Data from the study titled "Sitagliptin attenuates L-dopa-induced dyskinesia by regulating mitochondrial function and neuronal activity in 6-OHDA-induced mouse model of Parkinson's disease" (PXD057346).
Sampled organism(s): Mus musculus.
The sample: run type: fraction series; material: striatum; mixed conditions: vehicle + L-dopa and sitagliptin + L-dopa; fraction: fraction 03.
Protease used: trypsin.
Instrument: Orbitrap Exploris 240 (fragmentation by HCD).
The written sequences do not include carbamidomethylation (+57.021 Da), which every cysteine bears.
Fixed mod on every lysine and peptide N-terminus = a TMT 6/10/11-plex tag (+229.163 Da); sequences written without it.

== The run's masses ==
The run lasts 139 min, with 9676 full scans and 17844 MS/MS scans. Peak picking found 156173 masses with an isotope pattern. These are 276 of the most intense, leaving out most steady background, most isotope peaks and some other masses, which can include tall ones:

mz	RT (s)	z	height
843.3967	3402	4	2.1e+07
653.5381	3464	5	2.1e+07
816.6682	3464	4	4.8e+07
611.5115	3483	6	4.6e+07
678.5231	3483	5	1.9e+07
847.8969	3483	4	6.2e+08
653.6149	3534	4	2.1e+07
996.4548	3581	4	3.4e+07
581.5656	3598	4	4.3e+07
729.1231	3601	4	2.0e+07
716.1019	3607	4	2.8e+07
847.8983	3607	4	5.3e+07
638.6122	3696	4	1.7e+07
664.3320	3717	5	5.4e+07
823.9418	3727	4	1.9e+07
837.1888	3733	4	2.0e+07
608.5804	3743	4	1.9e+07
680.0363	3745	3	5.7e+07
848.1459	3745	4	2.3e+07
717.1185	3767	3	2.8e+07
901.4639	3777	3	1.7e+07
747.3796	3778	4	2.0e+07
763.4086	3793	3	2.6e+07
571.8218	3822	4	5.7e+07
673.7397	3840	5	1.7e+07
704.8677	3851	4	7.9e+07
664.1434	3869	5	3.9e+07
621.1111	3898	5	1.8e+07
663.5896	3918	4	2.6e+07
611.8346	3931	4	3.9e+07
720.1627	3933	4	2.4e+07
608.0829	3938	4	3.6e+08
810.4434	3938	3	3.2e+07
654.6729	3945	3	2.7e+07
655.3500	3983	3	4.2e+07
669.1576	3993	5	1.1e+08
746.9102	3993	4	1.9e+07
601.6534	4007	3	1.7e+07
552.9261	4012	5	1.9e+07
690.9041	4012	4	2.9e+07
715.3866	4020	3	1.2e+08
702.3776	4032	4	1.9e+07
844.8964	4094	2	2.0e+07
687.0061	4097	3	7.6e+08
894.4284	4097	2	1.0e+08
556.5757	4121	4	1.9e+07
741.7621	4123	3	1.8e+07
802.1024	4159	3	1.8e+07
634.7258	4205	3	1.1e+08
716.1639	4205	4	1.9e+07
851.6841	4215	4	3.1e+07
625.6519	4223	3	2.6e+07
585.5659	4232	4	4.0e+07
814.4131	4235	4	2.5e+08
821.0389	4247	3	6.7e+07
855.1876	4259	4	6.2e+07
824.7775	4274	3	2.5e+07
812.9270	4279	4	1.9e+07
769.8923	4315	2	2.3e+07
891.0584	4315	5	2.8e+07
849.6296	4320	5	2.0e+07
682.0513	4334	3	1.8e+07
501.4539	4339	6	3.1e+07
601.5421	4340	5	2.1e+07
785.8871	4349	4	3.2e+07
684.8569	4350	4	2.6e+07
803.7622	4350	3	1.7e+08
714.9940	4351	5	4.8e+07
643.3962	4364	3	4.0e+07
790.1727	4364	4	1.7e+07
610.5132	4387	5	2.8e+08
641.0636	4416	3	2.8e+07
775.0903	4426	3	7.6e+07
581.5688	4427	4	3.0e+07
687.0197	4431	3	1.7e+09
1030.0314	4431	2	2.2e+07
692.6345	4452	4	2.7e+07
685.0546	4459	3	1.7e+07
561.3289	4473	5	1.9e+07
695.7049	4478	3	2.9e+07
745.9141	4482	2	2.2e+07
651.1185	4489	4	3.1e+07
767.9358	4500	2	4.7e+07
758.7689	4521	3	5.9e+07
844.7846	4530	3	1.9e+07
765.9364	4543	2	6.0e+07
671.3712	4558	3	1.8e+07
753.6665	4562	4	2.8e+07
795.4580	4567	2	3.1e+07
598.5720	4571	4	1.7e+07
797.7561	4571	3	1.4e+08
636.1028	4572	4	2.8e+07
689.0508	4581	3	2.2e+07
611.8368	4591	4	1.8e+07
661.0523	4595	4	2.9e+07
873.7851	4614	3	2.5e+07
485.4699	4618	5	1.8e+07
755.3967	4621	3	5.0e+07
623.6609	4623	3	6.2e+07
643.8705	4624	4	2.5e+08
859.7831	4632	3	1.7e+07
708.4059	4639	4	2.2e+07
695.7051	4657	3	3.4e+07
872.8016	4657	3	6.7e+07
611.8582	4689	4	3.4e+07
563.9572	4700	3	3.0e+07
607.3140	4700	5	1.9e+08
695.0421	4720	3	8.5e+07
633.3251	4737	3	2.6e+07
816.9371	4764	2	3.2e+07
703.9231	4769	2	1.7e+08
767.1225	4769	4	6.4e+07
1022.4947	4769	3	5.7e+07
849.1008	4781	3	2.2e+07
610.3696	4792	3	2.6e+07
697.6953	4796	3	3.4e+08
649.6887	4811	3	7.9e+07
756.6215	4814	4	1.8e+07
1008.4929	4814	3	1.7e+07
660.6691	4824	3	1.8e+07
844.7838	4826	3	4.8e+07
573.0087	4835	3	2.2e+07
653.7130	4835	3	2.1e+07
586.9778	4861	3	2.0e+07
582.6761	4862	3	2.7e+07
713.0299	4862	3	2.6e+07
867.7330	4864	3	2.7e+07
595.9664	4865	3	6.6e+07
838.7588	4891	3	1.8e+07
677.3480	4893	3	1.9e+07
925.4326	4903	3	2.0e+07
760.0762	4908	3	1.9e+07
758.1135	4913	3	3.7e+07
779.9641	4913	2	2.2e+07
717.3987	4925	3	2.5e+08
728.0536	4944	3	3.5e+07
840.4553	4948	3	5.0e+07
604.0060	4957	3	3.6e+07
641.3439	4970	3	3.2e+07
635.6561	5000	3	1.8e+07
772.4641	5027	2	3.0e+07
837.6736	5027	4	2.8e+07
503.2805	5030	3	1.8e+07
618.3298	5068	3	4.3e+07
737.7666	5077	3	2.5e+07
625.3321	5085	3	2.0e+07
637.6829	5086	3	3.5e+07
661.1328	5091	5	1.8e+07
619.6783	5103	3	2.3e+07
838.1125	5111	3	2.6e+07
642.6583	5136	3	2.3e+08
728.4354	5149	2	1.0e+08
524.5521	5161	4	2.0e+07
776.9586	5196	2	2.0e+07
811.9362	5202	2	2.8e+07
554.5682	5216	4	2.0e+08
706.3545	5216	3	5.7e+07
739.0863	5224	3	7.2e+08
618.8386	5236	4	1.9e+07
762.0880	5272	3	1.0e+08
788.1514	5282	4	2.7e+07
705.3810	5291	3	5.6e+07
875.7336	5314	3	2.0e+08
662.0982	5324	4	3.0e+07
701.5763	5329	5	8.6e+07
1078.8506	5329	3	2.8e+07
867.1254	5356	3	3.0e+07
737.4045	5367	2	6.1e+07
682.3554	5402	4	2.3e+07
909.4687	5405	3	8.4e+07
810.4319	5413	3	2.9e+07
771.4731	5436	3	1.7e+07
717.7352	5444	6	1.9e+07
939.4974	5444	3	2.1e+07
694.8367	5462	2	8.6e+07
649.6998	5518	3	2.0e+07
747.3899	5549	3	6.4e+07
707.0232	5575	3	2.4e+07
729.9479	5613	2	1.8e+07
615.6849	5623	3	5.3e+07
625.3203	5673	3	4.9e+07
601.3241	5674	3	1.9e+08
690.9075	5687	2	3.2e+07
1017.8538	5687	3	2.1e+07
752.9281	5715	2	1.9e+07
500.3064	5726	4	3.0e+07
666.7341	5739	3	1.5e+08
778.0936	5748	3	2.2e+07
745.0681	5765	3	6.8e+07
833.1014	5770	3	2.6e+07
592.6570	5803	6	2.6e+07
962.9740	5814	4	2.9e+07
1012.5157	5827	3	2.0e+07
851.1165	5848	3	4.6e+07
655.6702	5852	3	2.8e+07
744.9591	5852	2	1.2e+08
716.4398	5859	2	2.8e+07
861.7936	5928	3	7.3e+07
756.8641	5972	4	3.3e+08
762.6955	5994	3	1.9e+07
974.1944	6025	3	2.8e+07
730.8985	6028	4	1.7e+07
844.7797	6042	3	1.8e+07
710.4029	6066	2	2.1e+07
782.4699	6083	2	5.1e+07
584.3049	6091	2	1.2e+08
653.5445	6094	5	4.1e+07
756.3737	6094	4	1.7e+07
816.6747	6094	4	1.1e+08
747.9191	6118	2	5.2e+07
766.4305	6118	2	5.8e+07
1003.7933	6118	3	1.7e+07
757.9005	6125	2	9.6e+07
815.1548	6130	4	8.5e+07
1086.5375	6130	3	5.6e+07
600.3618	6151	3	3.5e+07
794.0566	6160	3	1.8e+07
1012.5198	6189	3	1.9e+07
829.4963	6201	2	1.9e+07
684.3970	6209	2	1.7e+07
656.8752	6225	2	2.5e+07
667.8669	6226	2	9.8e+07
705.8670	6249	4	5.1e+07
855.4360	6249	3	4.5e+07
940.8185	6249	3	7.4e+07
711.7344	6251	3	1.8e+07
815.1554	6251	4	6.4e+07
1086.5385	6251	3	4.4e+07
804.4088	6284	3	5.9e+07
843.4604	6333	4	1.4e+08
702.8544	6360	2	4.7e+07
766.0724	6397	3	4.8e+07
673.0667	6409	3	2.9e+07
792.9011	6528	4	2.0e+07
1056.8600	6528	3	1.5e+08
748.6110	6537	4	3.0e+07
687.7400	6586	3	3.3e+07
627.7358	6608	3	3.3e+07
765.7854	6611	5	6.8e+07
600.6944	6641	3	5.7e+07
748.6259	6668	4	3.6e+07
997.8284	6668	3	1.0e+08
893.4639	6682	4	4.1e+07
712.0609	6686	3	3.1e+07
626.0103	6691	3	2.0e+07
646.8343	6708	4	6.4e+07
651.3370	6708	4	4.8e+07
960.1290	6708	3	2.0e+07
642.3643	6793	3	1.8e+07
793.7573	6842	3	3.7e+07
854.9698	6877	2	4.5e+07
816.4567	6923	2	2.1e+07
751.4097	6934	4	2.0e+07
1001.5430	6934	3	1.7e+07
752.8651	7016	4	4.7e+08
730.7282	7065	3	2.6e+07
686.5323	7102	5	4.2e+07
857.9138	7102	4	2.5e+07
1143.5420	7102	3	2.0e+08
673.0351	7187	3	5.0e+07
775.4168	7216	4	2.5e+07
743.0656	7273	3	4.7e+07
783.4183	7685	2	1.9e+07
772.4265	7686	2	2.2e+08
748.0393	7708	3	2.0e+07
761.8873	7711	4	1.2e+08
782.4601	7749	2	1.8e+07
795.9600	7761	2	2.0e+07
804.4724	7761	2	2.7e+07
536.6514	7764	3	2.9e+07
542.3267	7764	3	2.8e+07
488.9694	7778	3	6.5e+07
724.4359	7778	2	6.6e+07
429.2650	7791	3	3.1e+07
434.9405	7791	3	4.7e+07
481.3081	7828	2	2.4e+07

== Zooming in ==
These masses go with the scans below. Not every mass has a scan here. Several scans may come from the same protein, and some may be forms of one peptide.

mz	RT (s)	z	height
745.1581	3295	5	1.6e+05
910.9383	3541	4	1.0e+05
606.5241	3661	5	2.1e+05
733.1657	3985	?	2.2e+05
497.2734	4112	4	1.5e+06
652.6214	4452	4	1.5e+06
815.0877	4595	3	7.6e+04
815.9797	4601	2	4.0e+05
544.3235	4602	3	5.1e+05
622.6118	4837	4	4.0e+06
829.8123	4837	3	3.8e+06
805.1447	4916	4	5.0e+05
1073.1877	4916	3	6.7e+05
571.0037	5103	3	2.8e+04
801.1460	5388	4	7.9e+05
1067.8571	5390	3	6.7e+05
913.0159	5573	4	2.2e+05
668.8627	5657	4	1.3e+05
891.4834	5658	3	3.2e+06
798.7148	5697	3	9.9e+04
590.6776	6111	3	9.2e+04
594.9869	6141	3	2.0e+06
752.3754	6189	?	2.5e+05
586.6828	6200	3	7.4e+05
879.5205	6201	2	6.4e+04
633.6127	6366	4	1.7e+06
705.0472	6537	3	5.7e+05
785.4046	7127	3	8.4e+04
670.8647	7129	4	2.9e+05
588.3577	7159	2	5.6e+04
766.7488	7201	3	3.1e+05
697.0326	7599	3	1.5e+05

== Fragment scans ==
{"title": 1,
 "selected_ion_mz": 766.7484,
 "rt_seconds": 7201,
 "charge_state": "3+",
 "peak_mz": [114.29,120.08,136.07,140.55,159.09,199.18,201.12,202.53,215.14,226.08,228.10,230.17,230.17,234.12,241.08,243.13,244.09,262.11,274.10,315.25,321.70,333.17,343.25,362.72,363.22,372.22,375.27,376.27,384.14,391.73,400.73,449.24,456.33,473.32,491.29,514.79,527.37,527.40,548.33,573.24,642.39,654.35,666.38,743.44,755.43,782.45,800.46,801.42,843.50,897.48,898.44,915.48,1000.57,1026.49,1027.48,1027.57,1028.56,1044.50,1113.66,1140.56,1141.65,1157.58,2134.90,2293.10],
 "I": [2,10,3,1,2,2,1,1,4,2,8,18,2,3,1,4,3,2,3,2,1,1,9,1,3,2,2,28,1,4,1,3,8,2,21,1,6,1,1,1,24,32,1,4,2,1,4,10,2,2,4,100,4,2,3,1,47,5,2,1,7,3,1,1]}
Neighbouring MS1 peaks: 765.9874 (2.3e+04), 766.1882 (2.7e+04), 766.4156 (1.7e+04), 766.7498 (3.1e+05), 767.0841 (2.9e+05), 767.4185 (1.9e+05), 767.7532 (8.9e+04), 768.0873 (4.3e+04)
Labelled peaks:
ion	m/z
imm. F	120.08
imm. Y	136.07
int(LE-CO)	215.14
int(EN-H2O)	226.08
intact tag	230.17
int(NF-CO)	234.12
int(LE)	243.13
int(EN)	244.09
int(NF)	262.11
int(DTG)	274.10
a1	315.25
b1	343.25
y1	376.27
b2	456.33
y2	491.29
b3	527.37
b4	642.39
y3	654.35
b5	743.44
b6-H2O	782.45
b6	800.46
y4	801.42
b7-H2O	897.48
y5-NH3	898.44
b7	915.48
a8	1000.57
y6-H2O	1026.49
y6-NH3	1027.48
b8	1028.56
y6	1044.50
a9	1113.66
y7-NH3	1140.56
b9	1141.65
y7	1157.58
Putative IDs:
  LLADTGDLILENFYDK 0.99

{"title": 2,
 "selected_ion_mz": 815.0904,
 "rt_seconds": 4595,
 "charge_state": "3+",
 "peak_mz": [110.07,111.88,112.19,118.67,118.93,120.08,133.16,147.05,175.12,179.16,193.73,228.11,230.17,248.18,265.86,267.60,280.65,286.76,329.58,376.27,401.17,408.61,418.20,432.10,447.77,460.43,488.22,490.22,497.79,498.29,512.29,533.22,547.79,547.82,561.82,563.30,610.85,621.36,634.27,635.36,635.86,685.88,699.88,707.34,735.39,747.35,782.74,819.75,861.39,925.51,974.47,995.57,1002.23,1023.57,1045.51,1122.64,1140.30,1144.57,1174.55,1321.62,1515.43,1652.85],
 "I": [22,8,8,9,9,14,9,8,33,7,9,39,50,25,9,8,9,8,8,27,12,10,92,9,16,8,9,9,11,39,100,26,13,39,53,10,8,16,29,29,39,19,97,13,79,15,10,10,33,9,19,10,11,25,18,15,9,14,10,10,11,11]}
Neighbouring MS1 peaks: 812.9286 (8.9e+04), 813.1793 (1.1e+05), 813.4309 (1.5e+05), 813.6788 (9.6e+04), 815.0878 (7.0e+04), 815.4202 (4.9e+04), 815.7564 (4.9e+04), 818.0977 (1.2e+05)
Labelled peaks:
ion	m/z
imm. F	120.08
y1	175.12
intact tag	230.17
y3-NH3	401.17
y3	418.20
b4^2	447.77
b5^2	512.29
y4	533.22
b6^2	561.82
y5	634.27
b7^2	635.36
b7^2 iso1	635.86
b8^2	699.88
b9^2	735.39
y6	747.35
y7	861.39
y8	974.47
a5	995.57
b5	1023.57
y9	1045.51
b6	1122.64
y10	1174.55
y11	1321.62
Putative IDs:
  GKYSEVFEAINITN(+0.98)NER 0.99

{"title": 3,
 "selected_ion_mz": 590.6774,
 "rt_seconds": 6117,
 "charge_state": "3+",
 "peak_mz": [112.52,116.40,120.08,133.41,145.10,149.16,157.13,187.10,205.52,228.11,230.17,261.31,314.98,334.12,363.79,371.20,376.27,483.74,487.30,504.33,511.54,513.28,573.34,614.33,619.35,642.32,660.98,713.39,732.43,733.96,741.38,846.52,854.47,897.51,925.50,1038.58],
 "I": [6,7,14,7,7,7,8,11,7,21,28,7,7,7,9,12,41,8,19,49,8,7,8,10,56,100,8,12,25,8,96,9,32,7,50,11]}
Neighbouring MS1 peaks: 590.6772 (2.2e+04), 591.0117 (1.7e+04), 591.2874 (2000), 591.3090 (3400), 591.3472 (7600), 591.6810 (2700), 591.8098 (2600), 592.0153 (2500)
Labelled peaks:
ion	m/z
intact tag	230.17
y1	376.27
y2-NH3	487.30
y2	504.33
b3	513.28
a4	614.33
y3	619.35
b4	642.32
a5	713.39
y4	732.43
b5	741.38
b6	854.47
a7	897.51
b7	925.50
b8	1038.58
Putative IDs:
  GPEEVLALIDQK 0.99

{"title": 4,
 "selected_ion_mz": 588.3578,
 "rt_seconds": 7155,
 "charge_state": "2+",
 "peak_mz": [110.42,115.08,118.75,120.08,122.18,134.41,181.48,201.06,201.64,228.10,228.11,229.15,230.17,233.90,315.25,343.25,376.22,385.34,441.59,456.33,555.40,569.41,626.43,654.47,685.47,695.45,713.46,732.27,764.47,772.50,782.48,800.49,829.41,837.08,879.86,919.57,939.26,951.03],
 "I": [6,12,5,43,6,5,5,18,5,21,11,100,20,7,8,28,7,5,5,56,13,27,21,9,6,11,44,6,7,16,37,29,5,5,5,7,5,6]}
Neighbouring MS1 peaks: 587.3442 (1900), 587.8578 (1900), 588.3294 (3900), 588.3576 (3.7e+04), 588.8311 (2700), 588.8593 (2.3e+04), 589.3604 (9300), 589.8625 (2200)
Labelled peaks:
ion	m/z
imm. F	120.08
y2	229.15
intact tag	230.17
a1	315.25
b1	343.25
y3	376.22
b2	456.33
b3	569.41
b4	626.43
a5	685.47
b5-H2O	695.45
b5	713.46
a6	772.50
b6-H2O	782.48
b6	800.49
Putative IDs:
  ILIGSSFPL 0.99

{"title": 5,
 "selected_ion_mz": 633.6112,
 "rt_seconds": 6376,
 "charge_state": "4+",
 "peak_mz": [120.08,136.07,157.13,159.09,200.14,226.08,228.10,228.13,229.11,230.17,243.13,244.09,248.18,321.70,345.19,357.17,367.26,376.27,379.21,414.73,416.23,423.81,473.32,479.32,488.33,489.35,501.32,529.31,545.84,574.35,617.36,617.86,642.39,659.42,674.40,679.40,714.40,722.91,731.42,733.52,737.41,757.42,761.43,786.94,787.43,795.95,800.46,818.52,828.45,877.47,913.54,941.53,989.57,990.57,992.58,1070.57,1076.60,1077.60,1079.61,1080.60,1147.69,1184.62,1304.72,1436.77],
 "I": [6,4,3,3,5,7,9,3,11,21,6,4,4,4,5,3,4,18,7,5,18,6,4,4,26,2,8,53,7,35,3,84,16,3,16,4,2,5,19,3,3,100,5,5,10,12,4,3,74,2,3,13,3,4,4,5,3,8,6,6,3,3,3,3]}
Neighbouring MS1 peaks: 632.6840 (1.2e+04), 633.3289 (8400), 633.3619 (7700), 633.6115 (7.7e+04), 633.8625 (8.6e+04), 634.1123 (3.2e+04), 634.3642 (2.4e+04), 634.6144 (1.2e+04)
Labelled peaks:
ion	m/z
int(NL-CO)	200.14
int(EN-H2O)	226.08
int(NL)	228.13
int(LD)	229.11
intact tag	230.17
int(LE)	243.13
int(EN)	244.09
b1	345.19
int(LEN)	357.17
y2^2	367.26
y1	376.27
b2	416.23
y3^2	423.81
y4-H2O^2	479.32
y4^2	488.33
a3	501.32
b3	529.31
y5^2	545.84
y6^2	574.35
y7^2	617.86
b4	642.39
y8^2	674.40
y9-NH3^2	722.91
y9^2	731.42
y2	733.52
b5	757.42
y10-H2O^2	786.94
y10-NH3^2	787.43
y10^2	795.95
a6	800.46
b6	828.45
a7	913.54
b7	941.53
b8	1070.57
y6	1147.69
b9	1184.62
Putative IDs:
  DAILDALENLSGDELKK 0.99

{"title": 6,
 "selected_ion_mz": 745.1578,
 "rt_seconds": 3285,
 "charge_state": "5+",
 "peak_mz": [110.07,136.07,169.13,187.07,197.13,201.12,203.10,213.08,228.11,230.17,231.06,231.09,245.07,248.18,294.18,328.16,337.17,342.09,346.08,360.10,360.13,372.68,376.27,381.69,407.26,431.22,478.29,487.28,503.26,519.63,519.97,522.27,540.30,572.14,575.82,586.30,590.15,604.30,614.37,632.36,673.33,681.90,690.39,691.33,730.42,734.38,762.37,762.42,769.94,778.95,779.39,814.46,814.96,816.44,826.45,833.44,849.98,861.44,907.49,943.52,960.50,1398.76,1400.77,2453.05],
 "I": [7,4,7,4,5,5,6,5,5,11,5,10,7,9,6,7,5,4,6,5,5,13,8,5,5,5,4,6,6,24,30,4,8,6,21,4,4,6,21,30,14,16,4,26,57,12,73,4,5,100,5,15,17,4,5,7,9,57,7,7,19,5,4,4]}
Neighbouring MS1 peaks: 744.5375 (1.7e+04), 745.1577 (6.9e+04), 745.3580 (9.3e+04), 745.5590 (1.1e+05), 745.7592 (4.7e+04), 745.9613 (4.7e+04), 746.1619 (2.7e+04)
Labelled peaks:
ion	m/z
imm. H	110.07
int(PV-CO)	169.13
int(DA)	187.07
int(PV)	197.13
int(VT)	201.12
int(ET-CO)	203.10
int(PD)	213.08
intact tag	230.17
int(DD)	231.06
int(ET)	231.09
int(ED)	245.07
int(PPV)	294.18
int(EDD-H2O)	342.09
int(DDD)	346.08
int(EDD)	360.10
int(TEE)	360.13
y1	376.27
int(PPVI)	407.26
int(PPVIA)	478.29
y11^3	487.28
b3	503.26
y12^3	519.63
y12^3 iso1	519.97
y7^2	540.30
y8^2	575.82
b4-H2O	586.30
b4	604.30
y3	614.37
y9^2	632.36
b5-H2O	673.33
y10^2	681.90
b5	691.33
y11^2	730.42
a6	734.38
b6	762.37
y12-H2O^2	769.94
y12^2	778.95
y13^2	814.46
y13^2 iso1	814.96
y5	826.45
a7	833.44
y14^2	849.98
b7	861.44
y15^2	907.49
b8	960.50
Putative IDs:
  GSETSAVVTEEDDDDEDAAPPVIAPRPDHTK 0.99

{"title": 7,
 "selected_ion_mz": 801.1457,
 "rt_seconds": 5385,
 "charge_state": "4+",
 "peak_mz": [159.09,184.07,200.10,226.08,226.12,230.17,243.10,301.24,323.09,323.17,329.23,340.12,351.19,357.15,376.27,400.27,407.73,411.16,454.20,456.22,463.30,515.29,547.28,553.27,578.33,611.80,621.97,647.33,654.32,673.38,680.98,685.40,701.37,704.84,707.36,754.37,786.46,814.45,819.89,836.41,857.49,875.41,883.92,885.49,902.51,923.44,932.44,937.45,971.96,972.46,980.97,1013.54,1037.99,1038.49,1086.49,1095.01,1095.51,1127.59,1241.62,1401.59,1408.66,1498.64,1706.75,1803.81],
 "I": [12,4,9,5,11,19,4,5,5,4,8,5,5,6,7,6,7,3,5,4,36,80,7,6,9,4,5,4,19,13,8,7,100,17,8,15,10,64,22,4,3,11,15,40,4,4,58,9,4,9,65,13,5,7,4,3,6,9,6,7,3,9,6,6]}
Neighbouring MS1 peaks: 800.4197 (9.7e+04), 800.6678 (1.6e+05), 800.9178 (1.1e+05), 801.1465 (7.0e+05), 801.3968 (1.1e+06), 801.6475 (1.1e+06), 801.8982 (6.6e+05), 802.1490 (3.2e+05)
Labelled peaks:
ion	m/z
imm. W	159.09
int(AQ)	200.10
int(PQ)	226.12
intact tag	230.17
int(QN)	243.10
a1	301.24
int(PPQ)	323.17
b1	329.23
int(PQM)	357.15
y1	376.27
b2	400.27
int(PPQM)	454.20
int(PQMV)	456.22
y2	463.30
b3	515.29
y7^2	547.28
int(PPQMV)	553.27
y3	578.33
y8^2	611.80
y13^3	621.97
y14^3	654.32
a4	673.38
b4	701.37
y9^2	704.84
y4	707.36
y10^2	754.37
a5	786.46
b5	814.45
y11^2	819.89
y5	836.41
a6	857.49
y12-NH3^2	875.41
y12^2	883.92
b6	885.49
y13-H2O^2	923.44
y13^2	932.44
y6	937.45
y14-H2O^2	971.96
y14-NH3^2	972.46
y14^2	980.97
b7	1013.54
y15^2	1037.99
y15^2 iso1	1038.49
y16-NH3^2	1086.49
y16^2	1095.01
y16^2 iso1	1095.51
b8	1127.59
b9	1241.62
y9	1408.66
Putative IDs:
  VADWLAQNNPPQMVWERTEEDSK 0.99

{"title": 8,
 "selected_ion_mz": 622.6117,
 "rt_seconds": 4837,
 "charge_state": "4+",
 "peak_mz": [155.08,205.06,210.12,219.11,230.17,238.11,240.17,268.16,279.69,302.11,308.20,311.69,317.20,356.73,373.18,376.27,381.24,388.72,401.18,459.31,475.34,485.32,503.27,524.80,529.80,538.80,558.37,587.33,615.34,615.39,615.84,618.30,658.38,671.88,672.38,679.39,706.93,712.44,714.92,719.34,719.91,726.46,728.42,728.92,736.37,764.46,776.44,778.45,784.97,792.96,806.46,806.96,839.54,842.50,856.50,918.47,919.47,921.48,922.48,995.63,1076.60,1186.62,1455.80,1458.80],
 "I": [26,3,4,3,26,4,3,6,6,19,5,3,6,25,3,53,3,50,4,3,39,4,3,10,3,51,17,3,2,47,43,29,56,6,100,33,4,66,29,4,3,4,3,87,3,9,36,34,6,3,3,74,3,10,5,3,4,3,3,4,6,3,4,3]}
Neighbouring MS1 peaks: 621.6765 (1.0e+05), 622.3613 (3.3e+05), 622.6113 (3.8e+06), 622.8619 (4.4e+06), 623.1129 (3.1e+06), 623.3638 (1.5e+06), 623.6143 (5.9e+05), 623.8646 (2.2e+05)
Labelled peaks:
ion	m/z
int(PG)	155.08
int(GM(+15.99))	205.06
intact tag	230.17
int(PGL)	268.16
y3-CH4SO^2	279.69
int(PGM(+15.99))	302.11
y3^2	311.69
b1	317.20
y5-CH4SO^2	356.73
y1	376.27
int(PGLL)	381.24
y5^2	388.72
int(VPGM(+15.99))	401.18
int(TK)	459.31
y2	475.34
b2	503.27
b5-H2O^2	529.80
b5^2	538.80
y3-CH4SO	558.37
b6^2	587.33
y4-CH4SO	615.39
b7^2	615.84
b3	618.30
b8^2	672.38
y4	679.39
y5-CH4SO	712.44
b4	719.34
b9-H2O^2	719.91
b9^2	728.92
y5	776.44
b10^2	778.45
b11^2	806.96
b12^2	856.50
b5	1076.60
Putative IDs:
  SWDTKPGLLVGVPGM(+15.99)VK 0.99

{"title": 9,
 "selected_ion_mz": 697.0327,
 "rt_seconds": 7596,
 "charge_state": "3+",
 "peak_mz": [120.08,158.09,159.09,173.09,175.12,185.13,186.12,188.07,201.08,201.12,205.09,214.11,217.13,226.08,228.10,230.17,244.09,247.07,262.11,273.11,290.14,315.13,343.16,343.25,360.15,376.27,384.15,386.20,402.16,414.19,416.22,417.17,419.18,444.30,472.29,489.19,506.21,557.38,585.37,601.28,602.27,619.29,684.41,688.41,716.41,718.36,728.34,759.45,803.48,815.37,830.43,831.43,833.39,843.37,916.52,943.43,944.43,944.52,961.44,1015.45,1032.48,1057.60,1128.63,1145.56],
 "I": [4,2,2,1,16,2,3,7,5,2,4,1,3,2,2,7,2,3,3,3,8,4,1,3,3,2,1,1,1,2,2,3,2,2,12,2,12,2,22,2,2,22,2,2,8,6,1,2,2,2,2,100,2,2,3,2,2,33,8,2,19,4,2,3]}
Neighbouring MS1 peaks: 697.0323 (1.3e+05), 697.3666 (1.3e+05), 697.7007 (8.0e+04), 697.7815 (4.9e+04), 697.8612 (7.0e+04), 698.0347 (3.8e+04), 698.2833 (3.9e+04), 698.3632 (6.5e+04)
Labelled peaks:
ion	m/z
y1-NH3	158.09
int(AE-CO)	173.09
y1	175.12
int(IA)	185.13
int(NV-CO)	186.12
int(AE)	201.08
int(LS)	201.12
int(NV)	214.11
int(EN-H2O)	226.08
intact tag	230.17
int(EN)	244.09
int(MD)	247.07
y2-NH3	273.11
y2	290.14
int(AEN)	315.13
int(ENV)	343.16
b1	343.25
int(LMD)	360.15
y3-NH3	402.16
int(AENV)	414.19
y3	419.18
a2	444.30
b2	472.29
y4-NH3	489.19
y4	506.21
a3	557.38
b3	585.37
y5-H2O	601.28
y5-NH3	602.27
y5	619.29
a4	688.41
b4	716.41
y6	718.36
y7-NH3	815.37
b5	831.43
a6	916.52
y8-H2O	943.43
y8-H2O iso1	944.43
b6	944.52
y8	961.44
y9-NH3	1015.45
y9	1032.48
b7	1057.60
b8	1128.63
y10	1145.56
Putative IDs:
  LELMDIIAENVLSEDR 0.99

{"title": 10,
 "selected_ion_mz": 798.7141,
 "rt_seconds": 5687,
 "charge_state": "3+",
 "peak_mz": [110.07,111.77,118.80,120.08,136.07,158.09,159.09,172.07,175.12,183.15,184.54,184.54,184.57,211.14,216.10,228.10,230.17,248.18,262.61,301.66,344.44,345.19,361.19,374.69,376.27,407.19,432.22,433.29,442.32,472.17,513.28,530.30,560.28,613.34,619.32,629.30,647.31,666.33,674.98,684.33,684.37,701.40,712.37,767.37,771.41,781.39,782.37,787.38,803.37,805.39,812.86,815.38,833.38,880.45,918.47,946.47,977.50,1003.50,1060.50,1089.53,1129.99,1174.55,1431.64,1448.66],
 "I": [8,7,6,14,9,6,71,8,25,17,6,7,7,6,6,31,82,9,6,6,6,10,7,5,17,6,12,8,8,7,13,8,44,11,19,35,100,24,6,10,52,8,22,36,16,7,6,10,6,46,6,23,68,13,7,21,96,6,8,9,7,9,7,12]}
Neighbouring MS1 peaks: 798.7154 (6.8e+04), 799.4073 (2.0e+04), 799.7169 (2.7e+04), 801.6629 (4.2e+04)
Labelled peaks:
ion	m/z
imm. F	120.08
y1-NH3	158.09
imm. W	159.09
int(GN)	172.07
y1	175.12
int(PL-CO)	183.15
int(PL)	211.14
int(SQ)	216.10
intact tag	230.17
b1	345.19
y2	361.19
int(TGFT)	407.19
b2	432.22
b3	560.28
a4	619.32
b4-H2O	629.30
b4	647.31
y5	666.33
y6	767.37
a5	805.39
b5-H2O	815.38
b5	833.38
y7	880.45
a6	918.47
b6	946.47
y8	977.50
b7	1003.50
b8	1060.50
b9	1174.55
y13-NH3	1431.64
y13	1448.66
Putative IDs:
  DSQSWIGGNNEPLTGFTWR 0.99

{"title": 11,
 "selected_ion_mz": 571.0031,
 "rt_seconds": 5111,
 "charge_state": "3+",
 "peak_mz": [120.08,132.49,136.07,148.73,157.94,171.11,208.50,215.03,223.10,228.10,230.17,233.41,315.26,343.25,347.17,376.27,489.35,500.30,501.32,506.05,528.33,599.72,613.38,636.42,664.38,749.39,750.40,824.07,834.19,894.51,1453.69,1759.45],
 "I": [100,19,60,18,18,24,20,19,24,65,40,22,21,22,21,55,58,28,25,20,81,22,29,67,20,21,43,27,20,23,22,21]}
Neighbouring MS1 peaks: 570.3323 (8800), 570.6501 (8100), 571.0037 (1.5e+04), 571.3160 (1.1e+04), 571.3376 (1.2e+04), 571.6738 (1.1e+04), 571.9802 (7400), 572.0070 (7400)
Labelled peaks:
ion	m/z
imm. F	120.08
imm. Y	136.07
intact tag	230.17
a1	315.26
b1	343.25
y1	376.27
y2	489.35
b3	528.33
y3	636.42
b7-H2O	894.51
Putative IDs:
  IGQPTVSYFLK 0.80
  something else 0.20

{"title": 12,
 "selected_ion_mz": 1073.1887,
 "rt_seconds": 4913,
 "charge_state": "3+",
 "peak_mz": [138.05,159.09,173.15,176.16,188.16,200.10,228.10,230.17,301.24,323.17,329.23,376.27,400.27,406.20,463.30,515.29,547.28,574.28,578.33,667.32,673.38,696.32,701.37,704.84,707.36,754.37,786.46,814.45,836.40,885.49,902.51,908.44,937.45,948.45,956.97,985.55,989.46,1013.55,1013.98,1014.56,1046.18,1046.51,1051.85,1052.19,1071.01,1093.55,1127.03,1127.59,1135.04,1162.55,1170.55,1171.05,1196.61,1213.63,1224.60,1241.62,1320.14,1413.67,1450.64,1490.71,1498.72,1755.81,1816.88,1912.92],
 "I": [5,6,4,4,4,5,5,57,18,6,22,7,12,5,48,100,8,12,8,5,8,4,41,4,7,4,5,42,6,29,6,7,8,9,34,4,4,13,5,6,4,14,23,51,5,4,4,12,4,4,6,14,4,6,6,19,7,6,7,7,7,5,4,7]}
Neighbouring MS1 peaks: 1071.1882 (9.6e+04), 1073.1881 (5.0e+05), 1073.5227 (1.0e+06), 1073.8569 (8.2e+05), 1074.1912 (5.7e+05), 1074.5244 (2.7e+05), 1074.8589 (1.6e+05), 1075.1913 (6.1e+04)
Relative to scan 7, this peptide measures about 15.99 Da heavier. Recurring here: scan 7's y2, y3, y4, y5, y6, y7^2, y9^2 and y10^2.
Labelled peaks:
ion	m/z
imm. W	159.09
int(AQ)	200.10
intact tag	230.17
a1	301.24
int(PPQ)	323.17
b1	329.23
y1	376.27
b2	400.27
y2	463.30
b3	515.29
y7^2	547.28
y3	578.33
a4	673.38
y9-NH3^2	696.32
b4	701.37
y9^2	704.84
y4	707.36
y10^2	754.37
a5	786.46
b5	814.45
y5	836.40
b6	885.49
y6	937.45
a7	985.55
b7	1013.55
prec-CH4SO^3	1051.85
prec-CH4SO^3 iso1	1052.19
y7	1093.55
b8	1127.59
a9	1213.63
b9-NH3	1224.60
b9	1241.62
y10-NH3	1490.71
y14-CH4SO	1912.92
Putative IDs:
  VADWLAQNNPPQM(+15.99)VWERTEEDSK 0.99

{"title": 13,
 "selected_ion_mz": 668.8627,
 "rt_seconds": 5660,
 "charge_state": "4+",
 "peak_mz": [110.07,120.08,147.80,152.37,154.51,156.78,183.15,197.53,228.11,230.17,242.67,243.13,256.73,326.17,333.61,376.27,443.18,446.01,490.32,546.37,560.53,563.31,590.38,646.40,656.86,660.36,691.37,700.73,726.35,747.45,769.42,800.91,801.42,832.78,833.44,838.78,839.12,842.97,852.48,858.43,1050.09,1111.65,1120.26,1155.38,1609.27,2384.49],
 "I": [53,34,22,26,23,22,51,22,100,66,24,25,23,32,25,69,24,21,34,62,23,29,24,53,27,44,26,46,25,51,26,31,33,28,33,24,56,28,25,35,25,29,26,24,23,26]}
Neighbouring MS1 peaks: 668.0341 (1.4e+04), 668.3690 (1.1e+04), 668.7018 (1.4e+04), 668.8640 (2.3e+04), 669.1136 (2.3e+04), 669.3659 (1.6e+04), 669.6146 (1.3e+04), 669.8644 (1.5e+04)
Labelled peaks:
ion	m/z
imm. F	120.08
intact tag	230.17
int(PID)	326.17
b2	490.32
y5	563.31
b4	646.40
y6	660.36
b5	747.45
y12^2	800.91
y12^2 iso1	801.42
b12-H2O^2	842.97
y13^2	858.43
Putative IDs:
  LFVGTPIDGKSEYFPTLSSR 0.90

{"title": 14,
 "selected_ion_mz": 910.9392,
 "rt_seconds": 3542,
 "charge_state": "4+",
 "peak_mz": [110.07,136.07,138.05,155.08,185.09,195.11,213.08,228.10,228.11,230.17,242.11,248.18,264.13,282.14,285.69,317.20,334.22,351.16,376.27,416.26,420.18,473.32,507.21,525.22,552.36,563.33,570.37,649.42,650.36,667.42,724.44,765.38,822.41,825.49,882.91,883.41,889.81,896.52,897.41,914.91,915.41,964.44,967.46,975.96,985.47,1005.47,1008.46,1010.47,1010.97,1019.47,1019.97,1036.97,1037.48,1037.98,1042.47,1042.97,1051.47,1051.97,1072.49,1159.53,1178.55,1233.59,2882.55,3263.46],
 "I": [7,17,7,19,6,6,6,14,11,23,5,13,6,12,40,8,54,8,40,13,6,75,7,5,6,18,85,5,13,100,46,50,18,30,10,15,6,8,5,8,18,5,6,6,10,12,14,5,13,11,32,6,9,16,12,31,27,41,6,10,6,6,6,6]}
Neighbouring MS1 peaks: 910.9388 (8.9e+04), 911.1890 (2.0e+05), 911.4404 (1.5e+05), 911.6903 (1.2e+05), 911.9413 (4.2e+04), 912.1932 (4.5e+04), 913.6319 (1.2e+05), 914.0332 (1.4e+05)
Labelled peaks:
ion	m/z
imm. Y	136.07
int(PG)	155.08
int(SP)	185.09
int(PP)	195.11
int(PD)	213.08
intact tag	230.17
int(SPG)	242.11
int(SPP-H2O)	264.13
int(SPP)	282.14
y3^2	285.69
b1	317.20
y4^2	334.22
y1	376.27
b2	416.26
y2	473.32
y3-H2O	552.36
b3	563.33
y3	570.37
y4-H2O	649.42
b4	650.36
y4	667.42
y5	724.44
b5	765.38
b6	822.41
y6	825.49
y7	896.52
b15^2	914.91
b16^2	964.44
b7-H2O	967.46
b7	985.47
b18-H2O^2	1042.47
b18-NH3^2	1042.97
b18^2	1051.47
b18^2 iso1	1051.97
b8	1072.49
b9	1159.53
Putative IDs:
  SVFSN(+0.98)GYSSPGM(+15.99)RPDVSSPPSSSSTATGPPPK 0.70
  SVFSN(+0.98)GYSSP(+15.99)GMRPDVSSPPSSSSTATGPPPK 0.25

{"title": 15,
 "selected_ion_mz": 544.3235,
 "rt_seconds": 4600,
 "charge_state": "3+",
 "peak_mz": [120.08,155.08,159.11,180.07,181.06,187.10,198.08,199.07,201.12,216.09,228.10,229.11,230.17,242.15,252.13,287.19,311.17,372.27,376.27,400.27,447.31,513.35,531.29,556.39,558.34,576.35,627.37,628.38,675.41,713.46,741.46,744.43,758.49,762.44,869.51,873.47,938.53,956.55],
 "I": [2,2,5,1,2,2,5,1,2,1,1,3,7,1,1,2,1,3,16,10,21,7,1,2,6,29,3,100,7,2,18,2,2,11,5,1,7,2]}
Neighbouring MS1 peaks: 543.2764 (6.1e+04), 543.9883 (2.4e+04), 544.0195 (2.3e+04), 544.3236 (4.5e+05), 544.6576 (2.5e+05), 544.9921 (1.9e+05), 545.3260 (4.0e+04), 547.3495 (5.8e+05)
Labelled peaks:
ion	m/z
int(SV-CO)	159.11
int(SV)	187.10
int(QS-H2O)	198.08
int(LD-CO)	201.12
int(QS)	216.09
int(LD)	229.11
intact tag	230.17
int(IQ)	242.15
b1	287.19
a2	372.27
y1	376.27
b2	400.27
y2	447.31
b3	513.35
y3-H2O	558.34
y3	576.35
b4	628.38
y4	675.41
a5	713.46
b5	741.46
y5-H2O	744.43
y5	762.44
b6	869.51
y6-NH3	873.47
b7-H2O	938.53
b7	956.55
Putative IDs:
  GILDIQSVEAK 0.99

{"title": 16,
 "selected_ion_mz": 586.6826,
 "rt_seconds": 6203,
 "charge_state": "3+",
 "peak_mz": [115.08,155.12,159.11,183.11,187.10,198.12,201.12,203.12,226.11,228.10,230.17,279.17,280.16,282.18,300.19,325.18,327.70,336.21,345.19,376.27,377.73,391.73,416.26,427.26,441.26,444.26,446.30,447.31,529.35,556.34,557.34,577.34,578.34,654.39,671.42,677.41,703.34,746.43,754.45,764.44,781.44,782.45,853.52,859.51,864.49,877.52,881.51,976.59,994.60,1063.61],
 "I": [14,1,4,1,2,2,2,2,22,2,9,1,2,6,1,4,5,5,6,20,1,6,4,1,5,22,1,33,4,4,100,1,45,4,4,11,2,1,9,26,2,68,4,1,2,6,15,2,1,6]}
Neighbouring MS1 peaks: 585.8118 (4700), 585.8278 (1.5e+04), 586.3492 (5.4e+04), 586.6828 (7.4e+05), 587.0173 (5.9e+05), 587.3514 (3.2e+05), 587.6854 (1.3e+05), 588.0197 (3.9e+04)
Labelled peaks:
ion	m/z
int(SV-CO)	159.11
int(LS-H2O)	183.11
int(SV)	187.10
int(PQ-CO)	198.12
int(LS)	201.12
int(PQ)	226.11
intact tag	230.17
int(VLS-H2O)	282.18
int(VLS)	300.19
int(PQV)	325.18
b1	345.19
y1	376.27
a2	416.26
b2	444.26
y2	447.31
a3	529.35
b3	557.34
y3	578.34
b4	654.39
y4	677.41
y5-H2O	746.43
a5	754.45
y5	764.44
b5	782.45
a6	853.52
y6-H2O	859.51
b6-NH3	864.49
y6	877.52
b6	881.51
y7	976.59
b7	994.60
b8-H2O	1063.61
Putative IDs:
  DVLPQVLSVMAK 0.99

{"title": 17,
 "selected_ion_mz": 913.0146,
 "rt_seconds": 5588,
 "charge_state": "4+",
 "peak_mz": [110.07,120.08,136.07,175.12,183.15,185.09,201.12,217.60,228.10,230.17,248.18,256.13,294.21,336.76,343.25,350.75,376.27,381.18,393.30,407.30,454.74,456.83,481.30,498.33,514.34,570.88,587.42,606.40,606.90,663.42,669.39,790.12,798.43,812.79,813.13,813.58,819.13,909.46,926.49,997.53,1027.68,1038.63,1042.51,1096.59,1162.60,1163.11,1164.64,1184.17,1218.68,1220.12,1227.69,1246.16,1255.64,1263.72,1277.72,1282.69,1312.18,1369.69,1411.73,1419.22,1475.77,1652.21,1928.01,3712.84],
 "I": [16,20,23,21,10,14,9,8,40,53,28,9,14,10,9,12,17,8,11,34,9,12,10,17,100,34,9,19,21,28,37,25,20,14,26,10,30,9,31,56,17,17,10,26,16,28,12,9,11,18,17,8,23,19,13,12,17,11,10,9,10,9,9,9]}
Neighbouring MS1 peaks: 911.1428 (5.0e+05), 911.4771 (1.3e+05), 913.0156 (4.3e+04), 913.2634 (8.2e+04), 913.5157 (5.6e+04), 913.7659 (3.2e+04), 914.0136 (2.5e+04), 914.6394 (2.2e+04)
Labelled peaks:
ion	m/z
imm. Y	136.07
y1	175.12
int(PS)	185.09
intact tag	230.17
b1^2	294.21
b2^2	350.75
b3^2	407.30
y8-H2O^2	454.74
b4^2	456.83
y4-NH3	481.30
y4	498.33
b5^2	514.34
b6^2	570.88
b1	587.42
b7^2	606.40
b7^2 iso1	606.90
b8^2	663.42
y6	669.39
y7	798.43
b3	813.58
y8-NH3	909.46
y8	926.49
y9	997.53
b5	1027.68
y10	1096.59
y22^2	1162.60
y22^2 iso1	1163.11
b18^2	1184.17
b19-H2O^2	1218.68
b19^2	1227.69
y12	1282.69
y13	1411.73
Putative IDs:
  KILVDLANPSGRPALAYESVVAQEGNPILR 0.99

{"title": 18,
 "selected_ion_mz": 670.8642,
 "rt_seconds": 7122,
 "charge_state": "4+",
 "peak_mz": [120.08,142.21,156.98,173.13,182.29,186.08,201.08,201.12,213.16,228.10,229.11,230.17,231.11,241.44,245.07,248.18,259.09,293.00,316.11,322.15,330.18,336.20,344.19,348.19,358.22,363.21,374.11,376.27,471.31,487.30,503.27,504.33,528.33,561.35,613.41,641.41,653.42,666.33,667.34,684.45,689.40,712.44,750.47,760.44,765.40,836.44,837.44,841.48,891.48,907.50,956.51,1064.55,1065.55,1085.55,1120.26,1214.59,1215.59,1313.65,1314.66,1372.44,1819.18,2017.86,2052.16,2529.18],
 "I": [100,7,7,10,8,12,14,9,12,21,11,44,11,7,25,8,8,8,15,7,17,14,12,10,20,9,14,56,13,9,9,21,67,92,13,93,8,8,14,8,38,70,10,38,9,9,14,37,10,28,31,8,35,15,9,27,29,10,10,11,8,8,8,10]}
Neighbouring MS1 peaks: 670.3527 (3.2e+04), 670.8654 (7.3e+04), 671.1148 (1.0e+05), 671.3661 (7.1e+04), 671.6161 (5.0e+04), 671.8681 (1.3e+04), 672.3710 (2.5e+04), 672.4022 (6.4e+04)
Labelled peaks:
ion	m/z
imm. F	120.08
int(TV-CO)	173.13
int(QG)	186.08
int(AE)	201.08
int(TV)	201.12
int(VL)	213.16
int(EV)	229.11
intact tag	230.17
int(ED)	245.07
int(EE)	259.09
int(AED)	316.11
int(FTV-H2O)	330.18
int(FTV)	348.19
b1	358.22
int(EDE)	374.11
y1	376.27
b2	471.31
y2-NH3	487.30
y2	504.33
b3	528.33
y3	561.35
a4	613.41
b4	641.41
a5	684.45
y4	689.40
b5	712.44
y5	760.44
b6	841.48
y6	907.50
b7	956.51
b8	1085.55
b9	1214.59
b9 iso1	1215.59
b10	1313.65
b10 iso1	1314.66
Putative IDs:
  QLGLAEDEEVLFTVFAQGQK 0.99

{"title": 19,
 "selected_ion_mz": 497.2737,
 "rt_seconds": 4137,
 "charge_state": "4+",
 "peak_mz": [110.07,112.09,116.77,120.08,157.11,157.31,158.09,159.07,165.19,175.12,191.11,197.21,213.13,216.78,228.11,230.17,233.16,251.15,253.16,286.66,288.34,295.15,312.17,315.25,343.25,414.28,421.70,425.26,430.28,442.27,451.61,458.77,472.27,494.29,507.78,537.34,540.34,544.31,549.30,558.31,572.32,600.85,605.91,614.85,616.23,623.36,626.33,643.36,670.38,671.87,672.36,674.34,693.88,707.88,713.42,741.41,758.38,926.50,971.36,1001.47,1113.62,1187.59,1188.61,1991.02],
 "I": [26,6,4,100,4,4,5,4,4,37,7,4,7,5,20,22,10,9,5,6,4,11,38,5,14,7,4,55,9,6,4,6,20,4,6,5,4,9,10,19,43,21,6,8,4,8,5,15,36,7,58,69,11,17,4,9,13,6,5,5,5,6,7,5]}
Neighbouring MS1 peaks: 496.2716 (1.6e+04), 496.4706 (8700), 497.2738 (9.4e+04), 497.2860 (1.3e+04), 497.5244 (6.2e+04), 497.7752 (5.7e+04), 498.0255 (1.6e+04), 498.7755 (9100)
Labelled peaks:
ion	m/z
imm. H	110.07
imm. R-NH3	112.09
imm. F	120.08
y1-H2O	157.11
y1-NH3	158.09
y1	175.12
y3^2	213.13
intact tag	230.17
int(LH)	251.15
y4^2	286.66
y2-NH3	295.15
y2	312.17
a1	315.25
b1	343.25
y3	425.26
b2	430.28
int(LRAT)	442.27
b6^2	472.27
b7^2	507.78
b8-H2O^2	549.30
b8^2	558.31
y4	572.32
b9^2	614.85
y5-NH3	626.33
y5	643.36
b10^2	672.36
b4	674.34
b11^2	707.88
y6	758.38
b6-NH3	926.50
Putative IDs:
  ISEDLRATLN(+0.98)AFLHR 0.99

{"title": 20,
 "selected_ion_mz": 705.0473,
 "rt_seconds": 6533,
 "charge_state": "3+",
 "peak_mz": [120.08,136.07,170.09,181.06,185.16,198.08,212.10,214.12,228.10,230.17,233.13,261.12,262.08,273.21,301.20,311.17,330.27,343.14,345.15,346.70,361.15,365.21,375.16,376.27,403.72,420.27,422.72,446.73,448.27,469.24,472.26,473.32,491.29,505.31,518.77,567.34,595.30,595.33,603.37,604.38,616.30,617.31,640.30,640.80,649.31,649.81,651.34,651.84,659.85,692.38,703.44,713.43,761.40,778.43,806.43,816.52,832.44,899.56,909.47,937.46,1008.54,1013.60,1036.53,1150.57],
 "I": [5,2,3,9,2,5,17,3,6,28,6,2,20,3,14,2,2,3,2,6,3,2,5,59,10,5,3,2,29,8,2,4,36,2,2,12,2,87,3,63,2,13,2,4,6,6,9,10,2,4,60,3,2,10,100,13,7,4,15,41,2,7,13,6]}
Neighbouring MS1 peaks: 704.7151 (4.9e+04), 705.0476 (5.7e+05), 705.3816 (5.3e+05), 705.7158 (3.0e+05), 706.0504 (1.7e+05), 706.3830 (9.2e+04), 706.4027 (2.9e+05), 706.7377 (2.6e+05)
Labelled peaks:
ion	m/z
imm. F	120.08
int(PN)	212.10
int(VN)	214.12
intact tag	230.17
int(M(+15.99)I-CO)	233.13
int(M(+15.99)I)	261.12
int(NM(+15.99))	262.08
a1	273.21
b1	301.20
int(PNM)	343.14
int(NMV)	345.15
int(VNM(+15.99))	361.15
int(NM(+15.99)I)	375.16
y1	376.27
a2	420.27
b2	448.27
y2	491.29
a3	567.34
b3	595.33
y3	604.38
b4	692.38
y4	703.44
a5	778.43
b5	806.43
y5	816.52
y6-CH4SO	899.56
a6	909.47
b6	937.46
a7	1008.54
y7-CH4SO	1013.60
b7	1036.53
b8	1150.57
Putative IDs:
  AFFPNMVNM(+15.99)IVLDK 0.99

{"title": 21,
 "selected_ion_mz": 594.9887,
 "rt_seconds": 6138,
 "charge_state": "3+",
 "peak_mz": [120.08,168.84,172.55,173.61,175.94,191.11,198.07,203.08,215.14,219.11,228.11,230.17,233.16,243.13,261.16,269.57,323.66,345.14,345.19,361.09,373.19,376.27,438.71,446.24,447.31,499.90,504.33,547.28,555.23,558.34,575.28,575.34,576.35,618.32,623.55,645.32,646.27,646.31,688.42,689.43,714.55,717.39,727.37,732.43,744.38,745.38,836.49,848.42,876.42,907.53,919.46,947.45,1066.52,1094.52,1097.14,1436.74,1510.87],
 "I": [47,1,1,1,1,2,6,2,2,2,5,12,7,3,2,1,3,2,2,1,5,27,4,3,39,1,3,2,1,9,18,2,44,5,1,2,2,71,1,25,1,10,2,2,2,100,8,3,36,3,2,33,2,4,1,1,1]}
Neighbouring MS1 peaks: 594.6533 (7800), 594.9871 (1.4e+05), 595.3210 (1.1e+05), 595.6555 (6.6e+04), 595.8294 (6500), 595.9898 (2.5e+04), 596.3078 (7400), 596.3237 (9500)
Labelled peaks:
ion	m/z
imm. F	120.08
int(AF-CO)	191.11
int(MA)	203.08
int(LE-CO)	215.14
int(AF)	219.11
intact tag	230.17
int(FL-CO)	233.16
int(LE)	243.13
int(FL)	261.16
b1	345.19
y1	376.27
b2	446.24
y2	447.31
a3	547.28
y3-H2O	558.34
b3	575.28
y3	576.35
a4	618.32
b4	646.31
y4	689.43
a5	717.39
b5-H2O	727.37
b5	745.38
y5	836.49
a6	848.42
b6	876.42
y6	907.53
a7	919.46
b7	947.45
a8	1066.52
b8	1094.52
Putative IDs:
  DTEAVMAFLEAK 0.99

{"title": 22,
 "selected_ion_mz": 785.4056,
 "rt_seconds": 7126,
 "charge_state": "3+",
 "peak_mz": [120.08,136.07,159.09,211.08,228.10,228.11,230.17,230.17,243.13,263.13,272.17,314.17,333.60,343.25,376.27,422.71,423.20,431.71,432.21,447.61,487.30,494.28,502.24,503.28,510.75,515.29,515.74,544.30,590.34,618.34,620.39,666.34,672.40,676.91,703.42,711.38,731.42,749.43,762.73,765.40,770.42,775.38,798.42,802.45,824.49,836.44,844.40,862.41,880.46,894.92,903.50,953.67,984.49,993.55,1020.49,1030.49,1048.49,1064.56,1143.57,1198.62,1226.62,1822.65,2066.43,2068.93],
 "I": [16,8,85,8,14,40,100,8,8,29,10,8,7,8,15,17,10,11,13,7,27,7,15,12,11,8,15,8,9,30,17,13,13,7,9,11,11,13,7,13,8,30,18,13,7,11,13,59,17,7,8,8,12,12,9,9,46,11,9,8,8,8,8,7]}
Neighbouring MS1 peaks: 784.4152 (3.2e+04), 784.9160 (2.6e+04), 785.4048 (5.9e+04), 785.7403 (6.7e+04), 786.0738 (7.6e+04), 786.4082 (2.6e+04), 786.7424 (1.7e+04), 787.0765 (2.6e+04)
Labelled peaks:
ion	m/z
imm. F	120.08
imm. W	159.09
intact tag	230.17
y2	263.13
int(IEA)	314.17
b1	343.25
int(MEK)	618.34
y3	620.39
b5-CH4SO	711.38
y4-H2O	731.42
y4	749.43
b5	775.38
b6-CH4SO	798.42
b6-H2O	844.40
b6	862.41
y5	880.46
b7-CH4SO	984.49
y6	993.55
a7	1020.49
b7-H2O	1030.49
b7	1048.49
b8-H2O	1143.57
b9-CH4SO	1226.62
Putative IDs:
  LM(+15.99)NGNSWIEALMEKPF 0.99

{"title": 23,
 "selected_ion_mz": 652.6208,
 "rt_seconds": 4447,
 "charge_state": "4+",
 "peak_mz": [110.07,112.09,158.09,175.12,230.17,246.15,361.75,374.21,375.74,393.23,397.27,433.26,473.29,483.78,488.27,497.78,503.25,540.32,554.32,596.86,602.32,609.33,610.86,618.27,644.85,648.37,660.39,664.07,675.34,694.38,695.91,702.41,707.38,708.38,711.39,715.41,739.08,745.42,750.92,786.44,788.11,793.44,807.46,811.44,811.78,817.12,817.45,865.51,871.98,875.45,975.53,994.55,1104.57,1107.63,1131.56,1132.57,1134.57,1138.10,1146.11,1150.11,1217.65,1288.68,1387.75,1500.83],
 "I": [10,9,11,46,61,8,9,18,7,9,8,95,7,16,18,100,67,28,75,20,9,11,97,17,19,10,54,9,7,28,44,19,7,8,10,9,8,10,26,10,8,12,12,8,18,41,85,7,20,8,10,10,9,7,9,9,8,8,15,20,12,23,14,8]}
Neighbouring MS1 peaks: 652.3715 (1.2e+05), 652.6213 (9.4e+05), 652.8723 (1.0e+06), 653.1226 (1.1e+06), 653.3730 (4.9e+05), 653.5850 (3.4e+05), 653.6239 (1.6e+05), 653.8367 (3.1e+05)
Labelled peaks:
ion	m/z
imm. R-NH3	112.09
y1-NH3	158.09
y1	175.12
intact tag	230.17
y2	246.15
y3	374.21
b2^2	375.74
b1	393.23
b3^2	433.26
int(KD)	473.29
y6^2	488.27
b4^2	497.78
y4	503.25
b5^2	554.32
int(KDE)	602.32
y8^2	609.33
b6^2	610.86
y5	618.27
y9^2	644.85
prec-NH3^4	648.37
b7^2	660.39
b11^3	664.07
y10^2	694.38
b8^2	695.91
b12^3	702.41
int(KDEI)	715.41
y15^3	739.08
b13^3	745.42
y11^2	750.92
b14^3	788.11
y12^2	807.46
b15^3	811.78
b3	865.51
y13^2	871.98
y6	975.53
b4	994.55
y7	1104.57
b5	1107.63
y8	1217.65
y9	1288.68
y10	1387.75
y11	1500.83
Putative IDs:
  YKDEILVALEKDEQAR 0.99

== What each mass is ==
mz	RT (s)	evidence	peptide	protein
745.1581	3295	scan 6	GSETSAVVTEEDDDDEDAAPPVIAPRPDHTK	Pak2
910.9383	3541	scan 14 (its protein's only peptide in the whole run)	SVFSN(+0.98)GYSSPGM(+15.99)RPDVSSPPSSSSTATGPPPK (site uncertain)	Nr3c1 (rests on one peptide)
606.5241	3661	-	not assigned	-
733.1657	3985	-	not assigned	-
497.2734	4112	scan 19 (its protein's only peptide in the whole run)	ISEDLRATLN(+0.98)AFLHR	Atad3a (rests on one peptide)
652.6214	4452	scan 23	YKDEILVALEKDEQAR	Plxna1
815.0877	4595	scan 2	GKYSEVFEAINITN(+0.98)NER	Csnk2a2
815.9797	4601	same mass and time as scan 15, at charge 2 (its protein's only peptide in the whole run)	GILDIQSVEAK	Svip (rests on one peptide)
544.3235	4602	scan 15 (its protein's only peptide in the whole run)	GILDIQSVEAK	Svip (rests on one peptide)
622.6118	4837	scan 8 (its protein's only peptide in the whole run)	SWDTKPGLLVGVPGM(+15.99)VK	Ggt7 (rests on one peptide)
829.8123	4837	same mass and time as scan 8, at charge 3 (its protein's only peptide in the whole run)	SWDTKPGLLVGVPGM(+15.99)VK	Ggt7 (rests on one peptide)
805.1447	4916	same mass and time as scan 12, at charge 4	VADWLAQNNPPQM(+15.99)VWERTEEDSK	Cep170
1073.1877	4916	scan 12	VADWLAQNNPPQM(+15.99)VWERTEEDSK	Cep170
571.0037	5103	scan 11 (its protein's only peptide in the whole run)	IGQPTVSYFLK (uncertain)	Mrpl11, if the peptide is right (rests on one peptide)
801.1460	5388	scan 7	VADWLAQNNPPQMVWERTEEDSK	Cep170
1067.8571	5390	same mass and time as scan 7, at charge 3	VADWLAQNNPPQMVWERTEEDSK	Cep170
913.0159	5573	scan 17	KILVDLANPSGRPALAYESVVAQEGNPILR	Plxna1
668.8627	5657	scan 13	LFVGTPIDGKSEYFPTLSSR	Plxna1
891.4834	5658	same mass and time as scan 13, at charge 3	LFVGTPIDGKSEYFPTLSSR	Plxna1
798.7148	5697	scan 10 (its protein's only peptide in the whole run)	DSQSWIGGNNEPLTGFTWR	Atl2 (rests on one peptide)
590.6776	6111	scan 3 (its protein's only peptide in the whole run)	GPEEVLALIDQK	Haus5 (rests on one peptide)
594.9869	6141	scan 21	DTEAVMAFLEAK	Cep170
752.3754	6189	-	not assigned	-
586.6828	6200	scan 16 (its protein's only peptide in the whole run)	DVLPQVLSVMAK	Pnma8b (rests on one peptide)
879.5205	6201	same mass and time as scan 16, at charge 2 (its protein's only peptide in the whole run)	DVLPQVLSVMAK	Pnma8b (rests on one peptide)
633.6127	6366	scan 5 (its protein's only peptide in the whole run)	DAILDALENLSGDELKK	Pycard (rests on one peptide)
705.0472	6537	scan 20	AFFPNMVNM(+15.99)IVLDK	Padi2
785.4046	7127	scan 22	LM(+15.99)NGNSWIEALMEKPF	Vps33a
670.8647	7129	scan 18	QLGLAEDEEVLFTVFAQGQK	Plxna1
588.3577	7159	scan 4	ILIGSSFPL	Padi2
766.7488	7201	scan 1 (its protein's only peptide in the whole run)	LLADTGDLILENFYDK	Clgn (rests on one peptide)
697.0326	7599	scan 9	LELMDIIAENVLSEDR	Vps33a

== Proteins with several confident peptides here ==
- Scans 4 and 20: 2 peptides of Protein-arginine deiminase type-2 (Padi2, Q08642). These scans cover residues 437-445 and 591-604 of its 673 residues.
- Scans 7, 12 and 21: 2 peptides of Centrosomal protein of 170 kDa (Cep170, Q6A065). These scans cover residues 332-354 and 887-898 of its 1588 residues.
- Scans 9 and 22: 2 peptides of Vacuolar protein sorting-associated protein 33A (Vps33a, Q9D2N9). These scans cover residues 87-102 and 583-598 of its 598 residues.
- Scans 13, 17, 18 and 23: 4 peptides of Plexin-A1 (Plxna1, P70206). These scans cover residues 183-202, 325-344, 457-486 and 1860-1875 of its 1894 residues.